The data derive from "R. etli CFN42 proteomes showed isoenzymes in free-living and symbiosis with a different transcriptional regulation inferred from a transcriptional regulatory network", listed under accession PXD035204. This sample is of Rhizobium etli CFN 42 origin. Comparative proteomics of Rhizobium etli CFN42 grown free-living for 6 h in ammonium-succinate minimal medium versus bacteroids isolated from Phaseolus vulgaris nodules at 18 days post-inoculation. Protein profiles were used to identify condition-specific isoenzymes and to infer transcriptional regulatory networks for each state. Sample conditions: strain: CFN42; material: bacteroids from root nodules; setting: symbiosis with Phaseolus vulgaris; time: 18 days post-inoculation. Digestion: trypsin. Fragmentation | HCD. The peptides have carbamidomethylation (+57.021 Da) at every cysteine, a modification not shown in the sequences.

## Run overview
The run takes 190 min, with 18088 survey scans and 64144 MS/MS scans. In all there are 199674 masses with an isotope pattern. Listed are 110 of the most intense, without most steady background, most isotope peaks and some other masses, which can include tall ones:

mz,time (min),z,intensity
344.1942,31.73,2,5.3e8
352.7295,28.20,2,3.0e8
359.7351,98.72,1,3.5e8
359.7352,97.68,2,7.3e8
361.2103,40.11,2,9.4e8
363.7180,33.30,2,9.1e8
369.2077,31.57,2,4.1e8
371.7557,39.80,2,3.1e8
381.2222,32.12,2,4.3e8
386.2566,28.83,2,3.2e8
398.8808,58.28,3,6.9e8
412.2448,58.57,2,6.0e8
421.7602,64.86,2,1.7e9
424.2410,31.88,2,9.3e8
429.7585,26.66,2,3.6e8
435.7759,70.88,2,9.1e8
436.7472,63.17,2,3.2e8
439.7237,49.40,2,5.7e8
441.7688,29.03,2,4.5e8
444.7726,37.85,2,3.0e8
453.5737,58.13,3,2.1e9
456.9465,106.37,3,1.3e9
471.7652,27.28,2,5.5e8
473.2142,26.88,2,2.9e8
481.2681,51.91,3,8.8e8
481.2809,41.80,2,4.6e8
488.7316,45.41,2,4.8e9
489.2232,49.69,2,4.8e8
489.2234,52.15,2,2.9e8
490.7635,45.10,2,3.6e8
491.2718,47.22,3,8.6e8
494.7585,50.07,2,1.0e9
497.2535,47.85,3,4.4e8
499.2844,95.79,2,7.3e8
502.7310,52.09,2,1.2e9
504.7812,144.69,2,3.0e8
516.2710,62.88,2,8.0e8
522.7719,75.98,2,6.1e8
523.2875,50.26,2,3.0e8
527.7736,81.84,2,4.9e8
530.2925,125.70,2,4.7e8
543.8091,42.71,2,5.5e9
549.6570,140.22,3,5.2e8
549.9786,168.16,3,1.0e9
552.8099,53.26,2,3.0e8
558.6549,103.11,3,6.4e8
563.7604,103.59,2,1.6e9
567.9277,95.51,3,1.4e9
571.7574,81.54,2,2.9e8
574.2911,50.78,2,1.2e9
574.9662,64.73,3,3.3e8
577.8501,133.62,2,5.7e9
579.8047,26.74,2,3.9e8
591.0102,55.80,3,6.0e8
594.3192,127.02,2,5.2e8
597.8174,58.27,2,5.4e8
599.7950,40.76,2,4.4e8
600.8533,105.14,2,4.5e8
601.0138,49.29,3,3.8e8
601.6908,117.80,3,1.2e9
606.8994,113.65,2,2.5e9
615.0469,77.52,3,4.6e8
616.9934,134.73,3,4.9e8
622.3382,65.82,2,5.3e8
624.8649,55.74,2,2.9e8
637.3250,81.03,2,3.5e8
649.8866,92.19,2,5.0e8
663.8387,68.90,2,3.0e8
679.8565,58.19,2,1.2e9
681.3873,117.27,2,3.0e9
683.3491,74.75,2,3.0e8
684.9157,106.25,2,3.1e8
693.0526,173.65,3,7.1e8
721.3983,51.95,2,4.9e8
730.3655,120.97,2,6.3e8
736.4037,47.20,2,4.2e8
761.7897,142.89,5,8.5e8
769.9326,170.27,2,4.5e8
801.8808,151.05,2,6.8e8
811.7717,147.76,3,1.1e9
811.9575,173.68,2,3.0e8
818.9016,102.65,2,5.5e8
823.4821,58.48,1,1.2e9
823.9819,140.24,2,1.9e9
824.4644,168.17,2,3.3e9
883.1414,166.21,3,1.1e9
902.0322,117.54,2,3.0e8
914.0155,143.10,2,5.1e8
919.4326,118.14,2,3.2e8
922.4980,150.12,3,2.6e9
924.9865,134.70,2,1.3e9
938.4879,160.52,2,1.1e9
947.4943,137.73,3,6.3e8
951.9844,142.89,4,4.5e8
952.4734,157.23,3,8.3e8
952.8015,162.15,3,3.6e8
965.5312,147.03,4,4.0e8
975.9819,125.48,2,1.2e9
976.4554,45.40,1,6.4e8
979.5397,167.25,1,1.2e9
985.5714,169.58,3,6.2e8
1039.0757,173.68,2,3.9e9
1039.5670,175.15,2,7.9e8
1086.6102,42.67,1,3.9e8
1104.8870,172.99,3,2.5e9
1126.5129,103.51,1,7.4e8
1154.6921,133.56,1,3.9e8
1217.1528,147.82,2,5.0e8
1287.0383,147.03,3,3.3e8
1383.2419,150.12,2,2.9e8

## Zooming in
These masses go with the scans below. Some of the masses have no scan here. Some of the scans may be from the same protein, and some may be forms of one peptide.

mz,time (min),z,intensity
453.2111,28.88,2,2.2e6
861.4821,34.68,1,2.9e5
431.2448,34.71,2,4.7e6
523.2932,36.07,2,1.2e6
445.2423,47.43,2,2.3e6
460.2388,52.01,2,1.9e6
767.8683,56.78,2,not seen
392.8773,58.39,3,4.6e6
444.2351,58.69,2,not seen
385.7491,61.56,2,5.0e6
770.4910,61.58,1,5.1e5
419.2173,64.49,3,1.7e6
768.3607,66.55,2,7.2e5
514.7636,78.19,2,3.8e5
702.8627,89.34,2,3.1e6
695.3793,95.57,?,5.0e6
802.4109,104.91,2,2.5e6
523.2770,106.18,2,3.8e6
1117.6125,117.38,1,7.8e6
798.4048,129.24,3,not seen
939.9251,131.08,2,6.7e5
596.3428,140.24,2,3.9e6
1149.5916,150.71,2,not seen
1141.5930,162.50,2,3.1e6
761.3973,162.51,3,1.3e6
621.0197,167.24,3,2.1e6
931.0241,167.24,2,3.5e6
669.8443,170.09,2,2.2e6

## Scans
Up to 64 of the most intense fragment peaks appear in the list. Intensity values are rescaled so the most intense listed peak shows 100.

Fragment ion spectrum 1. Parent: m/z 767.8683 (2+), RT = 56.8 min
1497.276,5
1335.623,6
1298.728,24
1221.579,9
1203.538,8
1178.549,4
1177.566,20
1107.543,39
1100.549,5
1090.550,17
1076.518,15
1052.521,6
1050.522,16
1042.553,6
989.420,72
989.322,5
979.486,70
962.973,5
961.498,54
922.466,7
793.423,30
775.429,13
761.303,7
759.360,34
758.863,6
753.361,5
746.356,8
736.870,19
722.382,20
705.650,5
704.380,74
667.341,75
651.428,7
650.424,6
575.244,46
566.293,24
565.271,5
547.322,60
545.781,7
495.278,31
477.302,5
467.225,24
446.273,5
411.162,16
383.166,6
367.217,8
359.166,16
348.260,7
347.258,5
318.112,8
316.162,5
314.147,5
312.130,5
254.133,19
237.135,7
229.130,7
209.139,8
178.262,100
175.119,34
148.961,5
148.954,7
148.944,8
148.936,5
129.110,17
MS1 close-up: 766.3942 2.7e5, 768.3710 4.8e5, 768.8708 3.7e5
Peptide call: GAAGGNGAGEAGVVYER (prob. 99%)
Source protein: Hypothetical conserved protein (RHE_CH03849, Q2K3J0)
Ion assignments: [(175.12, "y1+"), (467.23, "y3+"), (566.29, "y4+"), (722.38, "y6+"), (793.42, "y7+"), (922.47, "y8+"), (979.49, "y9+"), (1050.52, "y10+"), (1107.54, "y11+"), (1221.58, "y12+"), (1335.62, "y14+"), (314.15, "b5+"), (704.38, "y6-H2O+"), (411.16, "b6-NH3+"), (758.86, "prec-H2O++"), (759.36, "prec-NH3++")]

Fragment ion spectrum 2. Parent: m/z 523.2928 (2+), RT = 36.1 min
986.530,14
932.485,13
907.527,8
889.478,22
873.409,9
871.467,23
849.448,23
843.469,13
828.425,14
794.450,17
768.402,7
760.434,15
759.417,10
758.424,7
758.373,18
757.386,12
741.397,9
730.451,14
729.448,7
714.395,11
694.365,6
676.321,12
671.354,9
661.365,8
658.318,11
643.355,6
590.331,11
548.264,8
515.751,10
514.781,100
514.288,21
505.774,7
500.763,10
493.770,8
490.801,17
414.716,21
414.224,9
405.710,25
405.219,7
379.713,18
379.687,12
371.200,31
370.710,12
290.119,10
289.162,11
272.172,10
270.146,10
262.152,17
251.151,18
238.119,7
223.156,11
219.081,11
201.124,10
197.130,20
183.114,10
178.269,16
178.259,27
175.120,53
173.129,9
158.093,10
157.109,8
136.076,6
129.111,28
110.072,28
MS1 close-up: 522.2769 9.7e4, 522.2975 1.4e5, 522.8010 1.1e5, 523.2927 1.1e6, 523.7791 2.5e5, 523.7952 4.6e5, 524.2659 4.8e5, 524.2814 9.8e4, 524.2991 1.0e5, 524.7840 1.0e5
Peptide call: RESLGQSLR (prob. 99%)
Source protein: Hypothetical conserved protein (RHE_CH03053, Q2K5R6)
Ion assignments: [(175.12, "y1+"), (760.43, "y7+"), (889.48, "y8+"), (671.35, "b6+"), (871.47, "b8+"), (157.11, "y1-H2O+"), (158.09, "y1-NH3+"), (643.36, "a6+"), (843.47, "a8+"), (514.29, "prec-H2O++"), (514.78, "prec-NH3++")]

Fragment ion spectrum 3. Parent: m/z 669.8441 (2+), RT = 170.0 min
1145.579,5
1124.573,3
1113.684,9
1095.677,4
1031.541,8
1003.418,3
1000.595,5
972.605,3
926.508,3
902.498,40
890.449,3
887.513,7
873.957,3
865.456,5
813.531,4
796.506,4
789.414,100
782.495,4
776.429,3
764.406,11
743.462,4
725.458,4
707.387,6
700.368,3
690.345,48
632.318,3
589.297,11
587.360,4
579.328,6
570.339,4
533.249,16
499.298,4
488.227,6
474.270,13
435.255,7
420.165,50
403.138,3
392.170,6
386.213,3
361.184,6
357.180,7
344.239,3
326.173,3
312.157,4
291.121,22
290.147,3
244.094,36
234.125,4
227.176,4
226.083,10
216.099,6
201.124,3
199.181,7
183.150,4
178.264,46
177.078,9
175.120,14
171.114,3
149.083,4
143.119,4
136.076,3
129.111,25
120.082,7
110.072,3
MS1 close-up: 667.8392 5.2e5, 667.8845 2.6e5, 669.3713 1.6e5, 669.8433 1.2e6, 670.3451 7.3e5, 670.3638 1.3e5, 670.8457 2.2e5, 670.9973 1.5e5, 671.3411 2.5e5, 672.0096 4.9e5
Peptide call: LMTGATGGAGYALR (prob. 35%)
Source protein: Hypothetical conserved protein (RHE_CH03849, Q2K3J0), if the peptide is right
Ion assignments: [(175.12, "y1+"), (579.33, "y5+"), (707.39, "y7+"), (764.41, "y8+"), (865.46, "y9+"), (136.08, "Y immonium")]

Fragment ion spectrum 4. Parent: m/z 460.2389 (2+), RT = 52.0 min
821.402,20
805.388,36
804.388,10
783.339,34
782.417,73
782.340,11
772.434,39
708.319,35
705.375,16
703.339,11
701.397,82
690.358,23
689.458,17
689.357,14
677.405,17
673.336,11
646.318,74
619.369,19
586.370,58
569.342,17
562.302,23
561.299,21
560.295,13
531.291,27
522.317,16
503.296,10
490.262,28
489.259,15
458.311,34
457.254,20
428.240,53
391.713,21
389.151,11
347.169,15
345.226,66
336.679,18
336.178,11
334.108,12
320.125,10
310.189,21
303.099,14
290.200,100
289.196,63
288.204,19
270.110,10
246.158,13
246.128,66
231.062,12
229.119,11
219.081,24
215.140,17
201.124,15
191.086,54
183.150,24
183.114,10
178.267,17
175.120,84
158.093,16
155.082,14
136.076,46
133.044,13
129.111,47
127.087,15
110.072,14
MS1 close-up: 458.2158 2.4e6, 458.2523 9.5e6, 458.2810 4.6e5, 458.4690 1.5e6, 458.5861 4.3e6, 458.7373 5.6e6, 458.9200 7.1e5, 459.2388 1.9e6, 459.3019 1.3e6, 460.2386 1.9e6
Peptide call: M[Oxidation]ADQLGLR (prob. 99%)
Source protein: Probable lipoprotein ABC transporter, permease protein (RHE_CH01624, Q2K9R3)
Ion assignments: [(175.12, "y1+"), (288.20, "y2+"), (345.23, "y3+"), (458.31, "y4+"), (586.37, "y5+"), (701.40, "y6+"), (772.43, "y7+"), (219.08, "b2+"), (334.11, "b3+"), (158.09, "y1-NH3+"), (569.34, "y5-NH3+"), (155.08, "b2-CH4SO+"), (270.11, "b3-CH4SO+"), (191.09, "a2+"), (428.24, "prec-CH4SO++")]

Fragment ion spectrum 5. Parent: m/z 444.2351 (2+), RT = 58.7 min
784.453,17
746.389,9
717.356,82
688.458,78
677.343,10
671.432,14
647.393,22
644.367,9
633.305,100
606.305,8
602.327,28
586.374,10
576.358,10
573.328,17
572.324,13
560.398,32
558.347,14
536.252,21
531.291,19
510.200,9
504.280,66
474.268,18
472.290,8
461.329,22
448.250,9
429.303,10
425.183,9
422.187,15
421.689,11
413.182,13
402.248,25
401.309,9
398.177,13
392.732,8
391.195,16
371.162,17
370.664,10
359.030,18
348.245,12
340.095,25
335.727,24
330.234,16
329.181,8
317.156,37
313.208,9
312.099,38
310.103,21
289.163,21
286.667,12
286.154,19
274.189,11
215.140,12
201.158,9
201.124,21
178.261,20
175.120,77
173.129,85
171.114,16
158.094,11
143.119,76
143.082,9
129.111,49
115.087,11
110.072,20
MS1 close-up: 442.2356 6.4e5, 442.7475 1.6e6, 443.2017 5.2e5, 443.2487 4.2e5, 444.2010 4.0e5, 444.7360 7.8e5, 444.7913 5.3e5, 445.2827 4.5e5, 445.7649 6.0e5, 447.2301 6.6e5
Peptide call: GIDAELGGR (prob. 99%)
Source protein: Hypothetical conserved protein (RHE_CH03849, Q2K3J0)
Ion assignments: [(175.12, "y1+"), (289.16, "y3+"), (402.25, "y4+"), (531.29, "y5+"), (602.33, "y6+"), (717.36, "y7+"), (171.11, "b2+"), (158.09, "y1-NH3+"), (143.12, "a2+")]

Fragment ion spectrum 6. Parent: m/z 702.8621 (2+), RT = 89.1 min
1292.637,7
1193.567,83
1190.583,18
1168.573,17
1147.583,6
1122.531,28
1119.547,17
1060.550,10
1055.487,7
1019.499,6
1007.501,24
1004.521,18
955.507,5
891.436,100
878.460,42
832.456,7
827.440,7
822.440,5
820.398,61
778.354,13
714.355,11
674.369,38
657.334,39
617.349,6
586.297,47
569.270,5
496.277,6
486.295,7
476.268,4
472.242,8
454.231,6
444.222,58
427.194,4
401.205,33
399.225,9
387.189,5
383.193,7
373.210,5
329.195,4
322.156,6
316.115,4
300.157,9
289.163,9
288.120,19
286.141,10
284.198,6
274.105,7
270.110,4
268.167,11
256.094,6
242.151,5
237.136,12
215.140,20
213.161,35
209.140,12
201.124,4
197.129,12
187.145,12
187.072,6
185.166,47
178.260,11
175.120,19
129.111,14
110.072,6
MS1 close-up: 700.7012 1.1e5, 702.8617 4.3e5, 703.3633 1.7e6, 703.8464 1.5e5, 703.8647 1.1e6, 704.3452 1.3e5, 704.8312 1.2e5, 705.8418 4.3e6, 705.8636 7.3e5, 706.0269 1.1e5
Peptide call: LTADIAYAPAENR (prob. 99%)
Source protein: Hypothetical conserved protein (RHE_CH03849, Q2K3J0)
Ion assignments: [(175.12, "y1+"), (289.16, "y2+"), (586.30, "y5+"), (657.33, "y6+"), (820.40, "y7+"), (891.44, "y8+"), (1004.52, "y9+"), (1119.55, "y10+"), (1190.58, "y11+"), (215.14, "b2+"), (401.21, "b4+"), (569.27, "y5-NH3+"), (197.13, "b2-H2O+"), (268.17, "b3-H2O+"), (383.19, "b4-H2O+"), (496.28, "b5-H2O+"), (187.15, "a2+"), (373.21, "a4+"), (270.11, "internal TAD-H2O"), (288.12, "internal TAD"), (300.16, "internal ADI")]
Another precursor seems to contribute: GTDIQLGGNLDM[Oxidation]R/2 at m/z 703.34, with b3+ 274.11, y2+ 322.16, b4+ 387.19, y7+ 778.35, y9+ 1019.50

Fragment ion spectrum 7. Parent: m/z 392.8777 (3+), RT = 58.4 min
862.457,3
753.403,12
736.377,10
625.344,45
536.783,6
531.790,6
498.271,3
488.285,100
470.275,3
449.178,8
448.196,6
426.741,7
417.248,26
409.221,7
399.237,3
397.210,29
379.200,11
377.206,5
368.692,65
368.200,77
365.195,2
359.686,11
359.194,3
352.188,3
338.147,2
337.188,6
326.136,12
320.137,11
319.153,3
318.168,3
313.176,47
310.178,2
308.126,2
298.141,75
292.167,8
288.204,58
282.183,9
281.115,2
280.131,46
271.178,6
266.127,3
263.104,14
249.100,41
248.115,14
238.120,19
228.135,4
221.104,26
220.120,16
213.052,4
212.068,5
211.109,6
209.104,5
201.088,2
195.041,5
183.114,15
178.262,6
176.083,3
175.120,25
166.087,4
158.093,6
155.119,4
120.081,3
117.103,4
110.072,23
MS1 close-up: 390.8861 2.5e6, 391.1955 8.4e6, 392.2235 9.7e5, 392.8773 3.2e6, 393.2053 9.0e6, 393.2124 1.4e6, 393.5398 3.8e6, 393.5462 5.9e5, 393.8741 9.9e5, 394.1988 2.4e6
Peptide call: AEHIRETYR at M+2 (prob. 60%)
Source protein: Hypothetical conserved protein (RHE_CH03053, Q2K5R6), if the peptide is right
Ion assignments: [(175.12, "y1+"), (220.12, "y3++"), (201.09, "b2+"), (338.15, "b3+"), (736.38, "b6+"), (368.69, "b6++"), (158.09, "y1-NH3+"), (320.14, "b3-H2O+"), (359.69, "b6-H2O++"), (110.07, "H immonium")]

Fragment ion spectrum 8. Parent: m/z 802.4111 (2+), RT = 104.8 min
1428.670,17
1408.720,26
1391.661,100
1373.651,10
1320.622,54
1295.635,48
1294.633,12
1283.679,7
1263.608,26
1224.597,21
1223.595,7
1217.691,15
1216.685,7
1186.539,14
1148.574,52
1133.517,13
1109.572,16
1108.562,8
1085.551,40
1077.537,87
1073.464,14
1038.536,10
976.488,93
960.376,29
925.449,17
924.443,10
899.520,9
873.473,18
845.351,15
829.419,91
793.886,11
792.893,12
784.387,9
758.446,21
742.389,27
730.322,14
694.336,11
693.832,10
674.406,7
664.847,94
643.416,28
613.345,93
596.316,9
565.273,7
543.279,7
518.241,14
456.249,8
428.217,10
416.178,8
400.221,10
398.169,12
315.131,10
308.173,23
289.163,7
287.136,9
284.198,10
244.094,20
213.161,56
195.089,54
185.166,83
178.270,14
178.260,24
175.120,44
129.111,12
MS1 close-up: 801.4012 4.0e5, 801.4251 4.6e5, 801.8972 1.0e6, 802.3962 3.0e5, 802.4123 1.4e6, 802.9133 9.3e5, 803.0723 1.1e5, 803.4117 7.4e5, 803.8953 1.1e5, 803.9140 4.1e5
Peptide call: LVAGDATFSEPNLNR (prob. 99%)
Source protein: Hypothetical conserved protein (RHE_CH03849, Q2K3J0)
Ion assignments: [(175.12, "y1+"), (289.16, "y2+"), (613.35, "y5+"), (742.39, "y6+"), (829.42, "y7+"), (976.49, "y8+"), (1077.54, "y9+"), (1148.57, "y10+"), (1263.61, "y11+"), (1320.62, "y12+"), (1391.66, "y13+"), (213.16, "b2+"), (284.20, "b3+"), (456.25, "b5+"), (596.32, "y5-NH3+"), (1373.65, "y13-H2O+"), (185.17, "a2+"), (244.09, "internal AGD"), (315.13, "internal AGDA")]

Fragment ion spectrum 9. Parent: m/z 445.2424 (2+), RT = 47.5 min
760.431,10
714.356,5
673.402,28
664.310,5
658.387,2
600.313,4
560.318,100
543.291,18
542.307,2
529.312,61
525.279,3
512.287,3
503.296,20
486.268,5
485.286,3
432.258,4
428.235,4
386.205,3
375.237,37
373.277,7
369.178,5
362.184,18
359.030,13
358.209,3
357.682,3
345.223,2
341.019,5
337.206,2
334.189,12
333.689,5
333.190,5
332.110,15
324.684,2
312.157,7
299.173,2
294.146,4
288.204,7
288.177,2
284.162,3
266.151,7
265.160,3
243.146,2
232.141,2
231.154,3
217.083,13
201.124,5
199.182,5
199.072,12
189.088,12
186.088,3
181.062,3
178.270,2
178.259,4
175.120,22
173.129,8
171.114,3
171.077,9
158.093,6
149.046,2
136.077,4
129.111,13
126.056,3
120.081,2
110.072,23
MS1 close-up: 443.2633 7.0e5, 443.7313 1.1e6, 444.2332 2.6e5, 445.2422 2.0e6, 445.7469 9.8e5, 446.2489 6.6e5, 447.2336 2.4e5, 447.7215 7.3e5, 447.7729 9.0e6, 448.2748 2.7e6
Peptide call: ESLGQSLR (prob. 99%)
Source protein: Hypothetical conserved protein (RHE_CH03053, Q2K5R6)
Ion assignments: [(175.12, "y1+"), (288.20, "y2+"), (375.24, "y3+"), (503.30, "y4+"), (560.32, "y5+"), (673.40, "y6+"), (337.21, "y6++"), (760.43, "y7+"), (217.08, "b2+"), (158.09, "y1-NH3+"), (358.21, "y3-NH3+"), (485.29, "y4-H2O+"), (486.27, "y4-NH3+"), (243.15, "y4-H2O++"), (542.31, "y5-H2O+"), (543.29, "y5-NH3+"), (199.07, "b2-H2O+"), (312.16, "b3-H2O+"), (369.18, "b4-H2O+"), (189.09, "a2+"), (171.11, "internal LG"), (173.13, "internal SL-CO"), (186.09, "internal GQ"), (201.12, "internal SL"), (299.17, "internal LGQ"), (386.21, "internal SLGQ")]

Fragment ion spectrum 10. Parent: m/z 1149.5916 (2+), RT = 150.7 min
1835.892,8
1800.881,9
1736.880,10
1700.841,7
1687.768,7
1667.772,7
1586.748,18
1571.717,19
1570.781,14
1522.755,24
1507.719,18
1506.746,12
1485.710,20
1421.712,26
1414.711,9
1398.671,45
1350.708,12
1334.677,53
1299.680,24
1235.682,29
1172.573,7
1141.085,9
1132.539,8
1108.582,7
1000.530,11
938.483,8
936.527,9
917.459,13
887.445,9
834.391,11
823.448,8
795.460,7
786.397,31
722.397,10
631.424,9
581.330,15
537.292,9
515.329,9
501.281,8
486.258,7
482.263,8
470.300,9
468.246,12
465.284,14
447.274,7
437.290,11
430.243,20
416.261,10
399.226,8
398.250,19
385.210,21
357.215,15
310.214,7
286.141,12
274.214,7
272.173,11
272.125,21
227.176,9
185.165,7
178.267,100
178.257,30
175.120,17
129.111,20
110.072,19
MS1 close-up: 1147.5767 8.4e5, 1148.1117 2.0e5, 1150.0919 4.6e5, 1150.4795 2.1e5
Peptide call: VGDLITLTSPEGDITPM[Oxidation]GVNPR (prob. 99%)
Source protein: Probable lipoprotein ABC transporter, permease protein (RHE_CH01624, Q2K9R3)
Ion assignments: [(175.12, "y1+"), (272.17, "y2+"), (786.40, "y7+"), (887.45, "y8+"), (1000.53, "y9+"), (1172.57, "y11+"), (1398.67, "y13+"), (1485.71, "y14+"), (1586.75, "y15+"), (1800.88, "y17+"), (272.13, "b3+"), (385.21, "b4+"), (722.40, "y7-CH4SO+"), (823.45, "y8-CH4SO+"), (936.53, "y9-CH4SO+"), (1108.58, "y11-CH4SO+"), (1334.68, "y13-CH4SO+"), (1421.71, "y14-CH4SO+"), (1522.76, "y15-CH4SO+"), (1736.88, "y17-CH4SO+"), (581.33, "b6-H2O+"), (795.46, "b8-H2O+"), (357.22, "a4+"), (1141.09, "prec-NH3++"), (286.14, "internal GDL"), (399.23, "internal GDLI")]

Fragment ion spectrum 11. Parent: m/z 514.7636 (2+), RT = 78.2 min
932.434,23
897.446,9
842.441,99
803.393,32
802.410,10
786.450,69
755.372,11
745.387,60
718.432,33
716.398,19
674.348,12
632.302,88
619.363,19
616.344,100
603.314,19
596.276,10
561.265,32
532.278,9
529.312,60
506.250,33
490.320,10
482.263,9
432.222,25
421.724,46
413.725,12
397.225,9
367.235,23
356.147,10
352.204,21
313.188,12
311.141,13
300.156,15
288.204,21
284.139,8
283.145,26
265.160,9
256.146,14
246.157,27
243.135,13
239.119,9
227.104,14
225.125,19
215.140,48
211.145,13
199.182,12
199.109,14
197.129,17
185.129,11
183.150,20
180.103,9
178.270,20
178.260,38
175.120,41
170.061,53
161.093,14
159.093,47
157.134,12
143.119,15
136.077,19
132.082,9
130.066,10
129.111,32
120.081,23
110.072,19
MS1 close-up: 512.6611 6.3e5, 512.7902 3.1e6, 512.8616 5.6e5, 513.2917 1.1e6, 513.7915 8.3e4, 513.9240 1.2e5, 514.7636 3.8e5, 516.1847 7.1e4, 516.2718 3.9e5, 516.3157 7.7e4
Peptide call: WPLAEGEAR (prob. 99%)
Source protein: Hypothetical conserved protein (RHE_CH03849, Q2K3J0)
Ion assignments: [(175.12, "y1+"), (246.16, "y2+"), (432.22, "y4+"), (561.27, "y5+"), (632.30, "y6+"), (745.39, "y7+"), (842.44, "y8+"), (421.72, "y8++"), (284.14, "b2+"), (397.23, "b3+"), (256.15, "a2+"), (506.25, "prec-NH3++"), (159.09, "W immonium")]

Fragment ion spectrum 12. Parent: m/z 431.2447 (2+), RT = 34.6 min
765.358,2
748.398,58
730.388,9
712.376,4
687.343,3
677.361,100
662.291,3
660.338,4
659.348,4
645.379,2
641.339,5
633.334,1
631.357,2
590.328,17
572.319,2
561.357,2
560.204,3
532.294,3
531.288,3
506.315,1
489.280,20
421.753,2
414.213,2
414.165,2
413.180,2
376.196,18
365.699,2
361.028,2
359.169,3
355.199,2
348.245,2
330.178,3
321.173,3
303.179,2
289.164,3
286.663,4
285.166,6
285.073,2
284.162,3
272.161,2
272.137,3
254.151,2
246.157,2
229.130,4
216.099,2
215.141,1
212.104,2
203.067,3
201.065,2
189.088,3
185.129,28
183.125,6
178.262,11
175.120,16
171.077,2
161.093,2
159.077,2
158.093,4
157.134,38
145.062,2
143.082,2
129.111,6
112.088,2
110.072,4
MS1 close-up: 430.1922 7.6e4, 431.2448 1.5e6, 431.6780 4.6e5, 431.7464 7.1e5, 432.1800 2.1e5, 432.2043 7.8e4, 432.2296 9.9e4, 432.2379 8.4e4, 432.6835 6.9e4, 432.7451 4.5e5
Peptide call: IASTLSNR (prob. 99%)
Source protein: Hypothetical conserved protein (RHE_CH03849, Q2K3J0)
Ion assignments: [(175.12, "y1+"), (289.16, "y2+"), (376.20, "y3+"), (489.28, "y4+"), (590.33, "y5+"), (677.36, "y6+"), (748.40, "y7+"), (185.13, "b2+"), (272.16, "b3+"), (158.09, "y1-NH3+"), (272.14, "y2-NH3+"), (359.17, "y3-NH3+"), (572.32, "y5-H2O+"), (286.66, "y5-H2O++"), (659.35, "y6-H2O+"), (660.34, "y6-NH3+"), (330.18, "y6-H2O++"), (730.39, "y7-H2O+"), (365.70, "y7-H2O++"), (254.15, "b3-H2O+"), (355.20, "b4-H2O+"), (157.13, "a2+"), (159.08, "internal AS"), (161.09, "internal ST-CO"), (171.08, "internal ST-H2O"), (189.09, "internal ST"), (215.14, "internal TL"), (112.09, "R-NH3 immonium")]

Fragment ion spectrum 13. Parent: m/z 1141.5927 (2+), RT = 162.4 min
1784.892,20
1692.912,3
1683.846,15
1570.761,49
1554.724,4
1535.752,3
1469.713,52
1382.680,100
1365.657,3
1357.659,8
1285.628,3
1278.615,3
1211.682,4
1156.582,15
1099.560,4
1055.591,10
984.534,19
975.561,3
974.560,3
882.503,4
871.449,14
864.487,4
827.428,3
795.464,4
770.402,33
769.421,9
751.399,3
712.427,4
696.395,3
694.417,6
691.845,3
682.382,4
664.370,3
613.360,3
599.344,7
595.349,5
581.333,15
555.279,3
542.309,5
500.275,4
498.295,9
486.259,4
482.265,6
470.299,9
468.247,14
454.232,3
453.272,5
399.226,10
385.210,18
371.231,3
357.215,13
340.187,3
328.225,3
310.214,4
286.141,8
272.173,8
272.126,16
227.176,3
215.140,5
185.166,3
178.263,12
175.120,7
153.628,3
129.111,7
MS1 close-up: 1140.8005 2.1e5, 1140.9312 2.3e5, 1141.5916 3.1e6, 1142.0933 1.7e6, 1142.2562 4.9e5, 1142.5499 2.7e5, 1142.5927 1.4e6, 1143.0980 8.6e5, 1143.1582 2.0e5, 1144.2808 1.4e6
Compared with scan 10, the neutral mass is about 16.00 Da lighter. Shared peaks include that scan's b3+, b4+, y1+ and y2+. Moved by the same mass: that scan's y7+ to 770.40, y8+ to 871.45, y9+ to 984.53, y11+ to 1156.58, y13+ to 1382.68.
Peptide call: VGDLITLTSPEGDITPMGVNPR (prob. 99%)
Source protein: Probable lipoprotein ABC transporter, permease protein (RHE_CH01624, Q2K9R3)
Ion assignments: [(175.12, "y1+"), (272.17, "y2+"), (542.31, "y5+"), (770.40, "y7+"), (871.45, "y8+"), (984.53, "y9+"), (1099.56, "y10+"), (1156.58, "y11+"), (1285.63, "y12+"), (1382.68, "y13+"), (691.85, "y13++"), (1469.71, "y14+"), (1570.76, "y15+"), (1683.85, "y16+"), (1784.89, "y17+"), (272.13, "b3+"), (385.21, "b4+"), (498.30, "b5+"), (599.34, "b6+"), (712.43, "b7+"), (1365.66, "y13-NH3+"), (581.33, "b6-H2O+"), (694.42, "b7-H2O+"), (795.46, "b8-H2O+"), (882.50, "b9-H2O+"), (357.22, "a4+"), (470.30, "a5+"), (215.14, "internal IT"), (227.18, "internal LI"), (286.14, "internal GDL"), (310.21, "internal LIT-H2O"), (328.23, "internal LIT"), (399.23, "internal GDLI")]

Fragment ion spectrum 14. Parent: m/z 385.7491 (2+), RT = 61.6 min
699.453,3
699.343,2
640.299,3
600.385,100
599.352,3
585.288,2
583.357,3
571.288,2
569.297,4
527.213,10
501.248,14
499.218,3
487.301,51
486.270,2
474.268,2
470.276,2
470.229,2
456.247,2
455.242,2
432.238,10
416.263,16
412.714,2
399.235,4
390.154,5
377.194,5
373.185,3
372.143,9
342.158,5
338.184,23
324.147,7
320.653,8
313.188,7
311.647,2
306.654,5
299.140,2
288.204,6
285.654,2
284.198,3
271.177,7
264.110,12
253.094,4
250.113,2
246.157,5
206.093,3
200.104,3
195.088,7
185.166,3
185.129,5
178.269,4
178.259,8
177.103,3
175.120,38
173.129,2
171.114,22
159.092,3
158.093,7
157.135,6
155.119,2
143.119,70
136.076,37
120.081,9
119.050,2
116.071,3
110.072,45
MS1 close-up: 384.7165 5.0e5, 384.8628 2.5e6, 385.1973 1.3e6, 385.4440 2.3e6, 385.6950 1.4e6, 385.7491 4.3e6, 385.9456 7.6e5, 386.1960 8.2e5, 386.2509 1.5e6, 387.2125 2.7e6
Peptide call: AVLAQLR (prob. 95%) or AVIAQLR (prob. 5%)
Mass alone cannot separate the I and L versions.
Source protein: Hypothetical conserved protein (RHE_CH03849, Q2K3J0)
Ion assignments (best match): [(175.12, "y1+"), (288.20, "y2+"), (416.26, "y3+"), (487.30, "y4+"), (600.39, "y5+"), (699.45, "y6+"), (171.11, "b2+"), (284.20, "b3+"), (158.09, "y1-NH3+"), (271.18, "y2-NH3+"), (399.24, "y3-NH3+"), (470.28, "y4-NH3+"), (583.36, "y5-NH3+"), (143.12, "a2+"), (157.14, "internal LA-CO"), (185.13, "internal LA"), (200.10, "internal AQ"), (313.19, "internal LAQ")]
Another precursor seems to contribute: HGFLEHWAR/3 at m/z 384.86, with b2+ 195.09, y2+ 246.16, b3+ 342.16, y3+ 432.24, b4+ 455.24, y4+ 569.30

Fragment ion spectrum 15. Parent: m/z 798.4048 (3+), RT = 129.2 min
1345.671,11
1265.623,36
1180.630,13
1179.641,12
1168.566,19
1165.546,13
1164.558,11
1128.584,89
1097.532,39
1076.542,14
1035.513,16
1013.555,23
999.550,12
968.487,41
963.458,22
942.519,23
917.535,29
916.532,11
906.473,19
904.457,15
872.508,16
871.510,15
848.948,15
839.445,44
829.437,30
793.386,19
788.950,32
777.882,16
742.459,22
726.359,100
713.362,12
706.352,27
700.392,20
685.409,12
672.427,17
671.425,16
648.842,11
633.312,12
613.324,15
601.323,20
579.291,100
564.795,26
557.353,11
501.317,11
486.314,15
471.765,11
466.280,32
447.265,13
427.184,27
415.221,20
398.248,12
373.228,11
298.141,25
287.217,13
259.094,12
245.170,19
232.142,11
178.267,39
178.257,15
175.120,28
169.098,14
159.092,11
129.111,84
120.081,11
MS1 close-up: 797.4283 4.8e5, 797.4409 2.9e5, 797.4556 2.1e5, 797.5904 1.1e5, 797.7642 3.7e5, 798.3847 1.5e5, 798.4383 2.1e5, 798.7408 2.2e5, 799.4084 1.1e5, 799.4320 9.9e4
Peptide call: GLHGHVVEIADPAEEIFPYSGR (prob. 99%)
Source protein: Hypothetical conserved protein (RHE_CH03053, Q2K5R6)
Ion assignments: [(175.12, "y1+"), (232.14, "y2+"), (579.29, "y5+"), (726.36, "y6+"), (839.45, "y7+"), (968.49, "y8+"), (1097.53, "y9+"), (1168.57, "y10+"), (1265.62, "y11+"), (633.31, "y11++"), (601.32, "b6+"), (700.39, "b7+"), (829.44, "b8+"), (415.22, "b8++"), (942.52, "b9+"), (471.77, "b9++"), (1013.56, "b10+"), (1128.58, "b11+"), (564.80, "b11++"), (613.32, "b12++"), (648.84, "b13++"), (713.36, "b14++"), (777.88, "b15++"), (169.10, "internal PA"), (259.09, "internal EE"), (298.14, "internal PAE"), (427.18, "internal PAEE"), (120.08, "F immonium")]

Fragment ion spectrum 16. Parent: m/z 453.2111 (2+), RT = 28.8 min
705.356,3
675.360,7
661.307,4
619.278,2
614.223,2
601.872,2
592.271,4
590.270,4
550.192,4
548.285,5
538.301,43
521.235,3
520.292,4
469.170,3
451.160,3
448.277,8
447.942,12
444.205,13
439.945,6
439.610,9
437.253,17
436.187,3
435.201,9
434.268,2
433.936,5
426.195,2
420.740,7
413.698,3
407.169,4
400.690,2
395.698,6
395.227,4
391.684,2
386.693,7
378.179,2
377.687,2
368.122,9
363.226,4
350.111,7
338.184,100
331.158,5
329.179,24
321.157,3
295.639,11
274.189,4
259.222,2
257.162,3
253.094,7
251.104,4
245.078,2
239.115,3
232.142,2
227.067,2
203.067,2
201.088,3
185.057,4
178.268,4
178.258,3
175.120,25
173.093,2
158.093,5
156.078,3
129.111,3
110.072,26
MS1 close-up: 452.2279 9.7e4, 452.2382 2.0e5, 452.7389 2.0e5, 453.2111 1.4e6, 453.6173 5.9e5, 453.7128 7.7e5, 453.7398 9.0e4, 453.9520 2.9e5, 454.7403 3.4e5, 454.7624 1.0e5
Peptide call: DDHTYVR (prob. 99%)
Source protein: Hypothetical conserved protein (RHE_CH03053, Q2K5R6)
Ion assignments: [(175.12, "y1+"), (274.19, "y2+"), (437.25, "y3+"), (538.30, "y4+"), (675.36, "y5+"), (338.18, "y5++"), (395.70, "y6++"), (368.12, "b3+"), (469.17, "b4+"), (158.09, "y1-NH3+"), (257.16, "y2-NH3+"), (520.29, "y4-H2O+"), (329.18, "y5-H2O++"), (386.69, "y6-H2O++"), (350.11, "b3-H2O+"), (451.16, "b4-H2O+"), (614.22, "b5-H2O+"), (203.07, "a2+"), (444.21, "prec-H2O++"), (239.12, "internal HT"), (253.09, "internal DH"), (110.07, "H immonium")]

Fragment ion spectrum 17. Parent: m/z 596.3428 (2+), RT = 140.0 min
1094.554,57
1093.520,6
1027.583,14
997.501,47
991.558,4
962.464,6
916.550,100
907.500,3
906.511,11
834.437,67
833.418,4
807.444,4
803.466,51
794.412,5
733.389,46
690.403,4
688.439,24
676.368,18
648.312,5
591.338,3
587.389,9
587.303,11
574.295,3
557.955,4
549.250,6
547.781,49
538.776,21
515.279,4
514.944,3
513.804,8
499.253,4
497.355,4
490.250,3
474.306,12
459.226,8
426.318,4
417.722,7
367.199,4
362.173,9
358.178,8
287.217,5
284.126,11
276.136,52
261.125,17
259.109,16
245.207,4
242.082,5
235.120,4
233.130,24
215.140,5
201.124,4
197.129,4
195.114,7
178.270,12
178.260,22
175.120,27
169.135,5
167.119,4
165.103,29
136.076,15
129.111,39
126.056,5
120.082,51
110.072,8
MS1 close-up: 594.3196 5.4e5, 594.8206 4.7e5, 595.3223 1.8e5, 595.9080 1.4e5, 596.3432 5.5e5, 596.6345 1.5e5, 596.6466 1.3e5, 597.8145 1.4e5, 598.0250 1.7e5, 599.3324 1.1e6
Peptide call: FQIDTISVLR (prob. 99%)
Source protein: Hypothetical conserved protein (RHE_CH03849, Q2K3J0)
Ion assignments: [(175.12, "y1+"), (474.31, "y4+"), (587.39, "y5+"), (688.44, "y6+"), (803.47, "y7+"), (916.55, "y8+"), (276.14, "b2+"), (1027.58, "y9-NH3+"), (513.80, "y9-H2O++"), (259.11, "b2-NH3+"), (120.08, "F immonium")]

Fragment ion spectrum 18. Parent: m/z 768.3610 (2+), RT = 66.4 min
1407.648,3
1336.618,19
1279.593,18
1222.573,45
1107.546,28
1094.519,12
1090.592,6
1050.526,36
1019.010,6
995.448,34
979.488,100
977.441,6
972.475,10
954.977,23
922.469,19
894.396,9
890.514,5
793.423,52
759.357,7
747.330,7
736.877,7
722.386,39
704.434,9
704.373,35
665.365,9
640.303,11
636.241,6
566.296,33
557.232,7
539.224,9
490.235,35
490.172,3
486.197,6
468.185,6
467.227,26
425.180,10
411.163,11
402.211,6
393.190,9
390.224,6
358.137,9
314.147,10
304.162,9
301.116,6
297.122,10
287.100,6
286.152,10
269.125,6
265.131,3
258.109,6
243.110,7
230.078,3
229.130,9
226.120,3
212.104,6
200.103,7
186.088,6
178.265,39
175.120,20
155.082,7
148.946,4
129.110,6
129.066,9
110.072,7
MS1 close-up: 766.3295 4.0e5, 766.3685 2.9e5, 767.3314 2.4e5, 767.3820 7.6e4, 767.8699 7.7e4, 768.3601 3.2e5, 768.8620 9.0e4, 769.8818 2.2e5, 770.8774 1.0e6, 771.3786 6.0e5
Relative to scan 1, this peptide measures about 0.99 Da heavier. Recurring here: that scan's y3+, y4+, y6+, y7+, y8+, y9+, y10+ and y11+. Moved by the same mass: that scan's y12+ to 1222.57, y14+ to 1336.62.
Peptide call: GAAGGN[Deamidated]GAGEAGVVYER (prob. 99%)
Source protein: Hypothetical conserved protein (RHE_CH03849, Q2K3J0)
Ion assignments: [(175.12, "y1+"), (304.16, "y2+"), (467.23, "y3+"), (566.30, "y4+"), (665.37, "y5+"), (722.39, "y6+"), (793.42, "y7+"), (922.47, "y8+"), (979.49, "y9+"), (1050.53, "y10+"), (1107.55, "y11+"), (1222.57, "y12+"), (1279.59, "y13+"), (640.30, "y13++"), (1336.62, "y14+"), (1407.65, "y15+"), (129.07, "b2+"), (200.10, "b3+"), (314.15, "b5+"), (486.20, "b7+"), (557.23, "b8+"), (286.15, "y2-H2O+"), (704.37, "y6-H2O+"), (411.16, "b6-H2O+"), (468.19, "b7-H2O+"), (539.22, "b8-H2O+"), (759.36, "prec-H2O++"), (186.09, "internal AGG"), (230.08, "internal GGN[Deamidated]"), (258.11, "internal AGE"), (287.10, "internal GGN[Deamidated]G"), (301.12, "internal AGGN[Deamidated]")]

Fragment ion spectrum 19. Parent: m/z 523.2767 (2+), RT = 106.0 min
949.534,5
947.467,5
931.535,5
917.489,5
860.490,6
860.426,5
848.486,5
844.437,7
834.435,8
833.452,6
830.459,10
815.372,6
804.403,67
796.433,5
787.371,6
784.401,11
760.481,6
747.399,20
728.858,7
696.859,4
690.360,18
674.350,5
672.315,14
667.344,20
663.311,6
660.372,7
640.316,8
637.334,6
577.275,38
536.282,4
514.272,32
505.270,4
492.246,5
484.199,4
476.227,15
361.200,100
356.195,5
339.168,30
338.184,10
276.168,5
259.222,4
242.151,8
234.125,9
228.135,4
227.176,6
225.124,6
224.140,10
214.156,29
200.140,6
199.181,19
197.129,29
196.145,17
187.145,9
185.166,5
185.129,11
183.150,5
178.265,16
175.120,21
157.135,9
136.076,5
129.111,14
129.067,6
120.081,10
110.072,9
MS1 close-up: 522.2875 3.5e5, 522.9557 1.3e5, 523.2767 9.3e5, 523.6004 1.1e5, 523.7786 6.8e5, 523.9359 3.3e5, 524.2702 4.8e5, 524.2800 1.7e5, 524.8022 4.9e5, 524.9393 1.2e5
Peptide call: QINLTDWR (prob. 99%)
Source protein: Probable lipoprotein ABC transporter, permease protein (RHE_CH01624, Q2K9R3)
Ion assignments: [(175.12, "y1+"), (361.20, "y2+"), (476.23, "y3+"), (577.28, "y4+"), (690.36, "y5+"), (804.40, "y6+"), (917.49, "y7+"), (242.15, "b2+"), (356.20, "b3+"), (787.37, "y6-NH3+"), (224.14, "b2-H2O+"), (225.12, "b2-NH3+"), (338.18, "b3-H2O+"), (339.17, "b3-NH3+"), (667.34, "b6-H2O+"), (214.16, "a2+"), (514.27, "prec-H2O++"), (200.14, "internal IN-CO"), (228.14, "internal IN")]

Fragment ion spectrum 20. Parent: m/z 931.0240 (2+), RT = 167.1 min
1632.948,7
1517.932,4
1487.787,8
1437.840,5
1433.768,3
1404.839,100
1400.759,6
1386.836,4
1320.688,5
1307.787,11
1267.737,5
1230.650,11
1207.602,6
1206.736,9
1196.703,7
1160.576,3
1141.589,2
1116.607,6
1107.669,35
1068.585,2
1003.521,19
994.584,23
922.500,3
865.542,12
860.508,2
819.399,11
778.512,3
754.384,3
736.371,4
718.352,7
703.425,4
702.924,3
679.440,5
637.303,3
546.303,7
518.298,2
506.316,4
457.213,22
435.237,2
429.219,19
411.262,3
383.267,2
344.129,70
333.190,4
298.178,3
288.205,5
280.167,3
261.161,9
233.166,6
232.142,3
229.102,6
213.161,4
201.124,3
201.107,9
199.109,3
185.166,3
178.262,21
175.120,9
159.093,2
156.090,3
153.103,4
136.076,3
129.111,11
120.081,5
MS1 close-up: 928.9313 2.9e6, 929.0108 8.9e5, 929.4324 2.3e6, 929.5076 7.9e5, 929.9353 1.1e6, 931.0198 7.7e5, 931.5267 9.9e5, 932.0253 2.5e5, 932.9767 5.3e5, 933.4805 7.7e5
Peptide call: FLISGLNLALTGDAQTAR (prob. 90%)
Source protein: Hypothetical conserved protein (RHE_CH03849, Q2K3J0)
Ion assignments: [(175.12, "y1+"), (546.30, "y5+"), (718.35, "y7+"), (819.40, "y8+"), (1003.52, "y10+"), (1116.61, "y11+"), (1230.65, "y12+"), (1400.76, "y14+"), (1487.79, "y15+"), (261.16, "b2+"), (518.30, "b5+"), (233.17, "a2+"), (922.50, "prec-NH3++"), (120.08, "F immonium")]

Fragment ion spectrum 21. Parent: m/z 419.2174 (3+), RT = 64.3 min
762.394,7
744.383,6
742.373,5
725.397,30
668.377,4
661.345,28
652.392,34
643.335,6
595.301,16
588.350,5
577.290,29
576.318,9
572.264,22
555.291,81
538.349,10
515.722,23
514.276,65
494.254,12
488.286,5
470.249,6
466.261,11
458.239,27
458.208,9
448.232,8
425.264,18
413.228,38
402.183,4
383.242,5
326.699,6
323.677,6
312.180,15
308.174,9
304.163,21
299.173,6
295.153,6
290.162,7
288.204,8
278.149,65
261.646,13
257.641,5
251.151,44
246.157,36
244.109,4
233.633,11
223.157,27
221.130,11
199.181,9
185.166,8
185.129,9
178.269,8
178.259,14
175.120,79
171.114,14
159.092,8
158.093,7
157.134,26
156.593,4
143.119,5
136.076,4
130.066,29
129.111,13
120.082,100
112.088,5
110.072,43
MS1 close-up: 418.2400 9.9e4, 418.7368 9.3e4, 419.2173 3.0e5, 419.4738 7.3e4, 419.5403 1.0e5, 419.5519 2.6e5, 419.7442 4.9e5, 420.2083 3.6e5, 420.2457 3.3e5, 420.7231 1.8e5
Peptide call: HLGWTFTTHR (prob. 99%)
Source protein: Hypothetical conserved protein (RHE_CH03053, Q2K5R6)
Ion assignments: [(175.12, "y1+"), (312.18, "y2+"), (156.59, "y2++"), (413.23, "y3+"), (514.28, "y4+"), (257.64, "y4++"), (661.35, "y5+"), (762.39, "y6+"), (251.15, "b2+"), (308.17, "b3+"), (494.25, "b4+"), (595.30, "b5+"), (742.37, "b6+"), (158.09, "y1-NH3+"), (295.15, "y2-NH3+"), (643.34, "y5-H2O+"), (744.38, "y6-H2O+"), (290.16, "b3-H2O+"), (577.29, "b5-H2O+"), (223.16, "a2+"), (466.26, "a4+"), (143.12, "internal LG-CO"), (171.11, "internal LG"), (244.11, "internal GW"), (458.24, "internal LGWT"), (110.07, "H immonium"), (112.09, "R-NH3 immonium"), (120.08, "F immonium"), (159.09, "W immonium")]

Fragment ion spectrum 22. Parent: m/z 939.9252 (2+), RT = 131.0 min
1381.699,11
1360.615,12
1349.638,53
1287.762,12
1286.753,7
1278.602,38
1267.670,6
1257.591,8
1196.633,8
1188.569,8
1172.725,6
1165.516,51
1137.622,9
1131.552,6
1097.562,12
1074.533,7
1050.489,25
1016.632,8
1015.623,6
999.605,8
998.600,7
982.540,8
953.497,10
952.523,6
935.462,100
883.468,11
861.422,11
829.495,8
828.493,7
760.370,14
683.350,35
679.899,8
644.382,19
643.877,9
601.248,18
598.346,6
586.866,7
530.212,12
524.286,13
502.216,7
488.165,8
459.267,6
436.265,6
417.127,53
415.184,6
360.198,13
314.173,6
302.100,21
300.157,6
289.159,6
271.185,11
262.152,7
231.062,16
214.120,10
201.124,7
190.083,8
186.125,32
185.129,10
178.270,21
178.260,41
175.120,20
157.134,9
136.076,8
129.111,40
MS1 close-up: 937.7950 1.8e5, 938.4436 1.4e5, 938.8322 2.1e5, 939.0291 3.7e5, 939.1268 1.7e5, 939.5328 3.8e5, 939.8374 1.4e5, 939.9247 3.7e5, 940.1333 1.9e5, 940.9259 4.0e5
Peptide call: DDADIAIDDPAQDYVSR (prob. 99%)
Source protein: Hemolysin protein (tlyA, Q2KBR4)
Ion assignments: [(175.12, "y1+"), (262.15, "y2+"), (524.29, "y4+"), (935.46, "y8+"), (1050.49, "y9+"), (1165.52, "y10+"), (1278.60, "y11+"), (1349.64, "y12+"), (231.06, "b2+"), (302.10, "b3+"), (417.13, "b4+"), (530.21, "b5+"), (601.25, "b6+"), (502.22, "a5+"), (157.13, "internal IA-CO"), (185.13, "internal IA"), (300.16, "internal ADI"), (415.18, "internal DADI"), (136.08, "Y immonium")]
Another precursor seems to contribute: GTGLAVNAVDVSIPPEANR/2 at m/z 940.50, with y3+ 360.20, y6+ 683.35, y8+ 883.47, y9+ 982.54, y10+ 1097.56, y11+ 1196.63, y12+ 1267.67

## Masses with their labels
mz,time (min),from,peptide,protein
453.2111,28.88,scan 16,DDHTYVR,Hypothetical conserved protein (Q2K5R6)
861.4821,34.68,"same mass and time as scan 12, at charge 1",IASTLSNR,Hypothetical conserved protein (Q2K3J0)
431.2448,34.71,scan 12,IASTLSNR,Hypothetical conserved protein (Q2K3J0)
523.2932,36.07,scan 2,RESLGQSLR,Hypothetical conserved protein (Q2K5R6)
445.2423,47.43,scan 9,ESLGQSLR,Hypothetical conserved protein (Q2K5R6)
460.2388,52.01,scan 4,M[Oxidation]ADQLGLR,"Probable lipoprotein ABC transporter, permease protein (Q2K9R3)"
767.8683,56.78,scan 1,GAAGGNGAGEAGVVYER,Hypothetical conserved protein (Q2K3J0)
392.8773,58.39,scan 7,AEHIRETYR at M+2 (uncertain),"Hypothetical conserved protein (Q2K5R6), if the peptide is right"
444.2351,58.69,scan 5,GIDAELGGR,Hypothetical conserved protein (Q2K3J0)
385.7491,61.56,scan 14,AVLAQLR,Hypothetical conserved protein (Q2K3J0)
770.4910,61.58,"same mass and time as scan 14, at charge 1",AVLAQLR,Hypothetical conserved protein (Q2K3J0)
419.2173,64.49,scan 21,HLGWTFTTHR,Hypothetical conserved protein (Q2K5R6)
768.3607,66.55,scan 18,GAAGGN[Deamidated]GAGEAGVVYER,Hypothetical conserved protein (Q2K3J0)
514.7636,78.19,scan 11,WPLAEGEAR,Hypothetical conserved protein (Q2K3J0)
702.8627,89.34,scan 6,LTADIAYAPAENR,Hypothetical conserved protein (Q2K3J0)
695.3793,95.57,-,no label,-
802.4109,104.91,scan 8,LVAGDATFSEPNLNR,Hypothetical conserved protein (Q2K3J0)
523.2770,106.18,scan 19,QINLTDWR,"Probable lipoprotein ABC transporter, permease protein (Q2K9R3)"
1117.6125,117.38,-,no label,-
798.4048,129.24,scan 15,GLHGHVVEIADPAEEIFPYSGR,Hypothetical conserved protein (Q2K5R6)
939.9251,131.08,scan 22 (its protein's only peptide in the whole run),DDADIAIDDPAQDYVSR,tlyA (rests on one peptide)
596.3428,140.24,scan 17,FQIDTISVLR,Hypothetical conserved protein (Q2K3J0)
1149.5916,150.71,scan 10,VGDLITLTSPEGDITPM[Oxidation]GVNPR,"Probable lipoprotein ABC transporter, permease protein (Q2K9R3)"
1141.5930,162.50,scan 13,VGDLITLTSPEGDITPMGVNPR,"Probable lipoprotein ABC transporter, permease protein (Q2K9R3)"
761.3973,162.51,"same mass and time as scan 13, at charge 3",VGDLITLTSPEGDITPMGVNPR,"Probable lipoprotein ABC transporter, permease protein (Q2K9R3)"
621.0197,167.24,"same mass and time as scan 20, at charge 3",FLISGLNLALTGDAQTAR,Hypothetical conserved protein (Q2K3J0)
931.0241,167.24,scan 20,FLISGLNLALTGDAQTAR,Hypothetical conserved protein (Q2K3J0)
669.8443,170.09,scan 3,LMTGATGGAGYALR (only a guess),"Hypothetical conserved protein (Q2K3J0), if the peptide is right"

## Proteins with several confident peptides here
- Scans 1, 5, 6, 8, 11, 12, 14, 17, 18 and 20: 9 peptides of Hypothetical conserved protein (RHE_CH03849, Q2K3J0). These scans cover residues 47-54, 110-119, 195-207, 358-384, 426-440, 1889-1895, 1927-1935 and 2121-2137 of its 2139 residues. Scan 3 may belong here too.
- Scans 2, 9, 15, 16 and 21: 5 peptides of Hypothetical conserved protein (RHE_CH03053, Q2K5R6). These scans cover residues 54-60, 180-201 and 233-251 of its 280 residues. Scan 7 may belong here too.
- Scans 4, 10, 13 and 19: 3 peptides of Probable lipoprotein ABC transporter, permease protein (RHE_CH01624, Q2K9R3). These scans cover residues 120-149 and 215-222 of its 381 residues.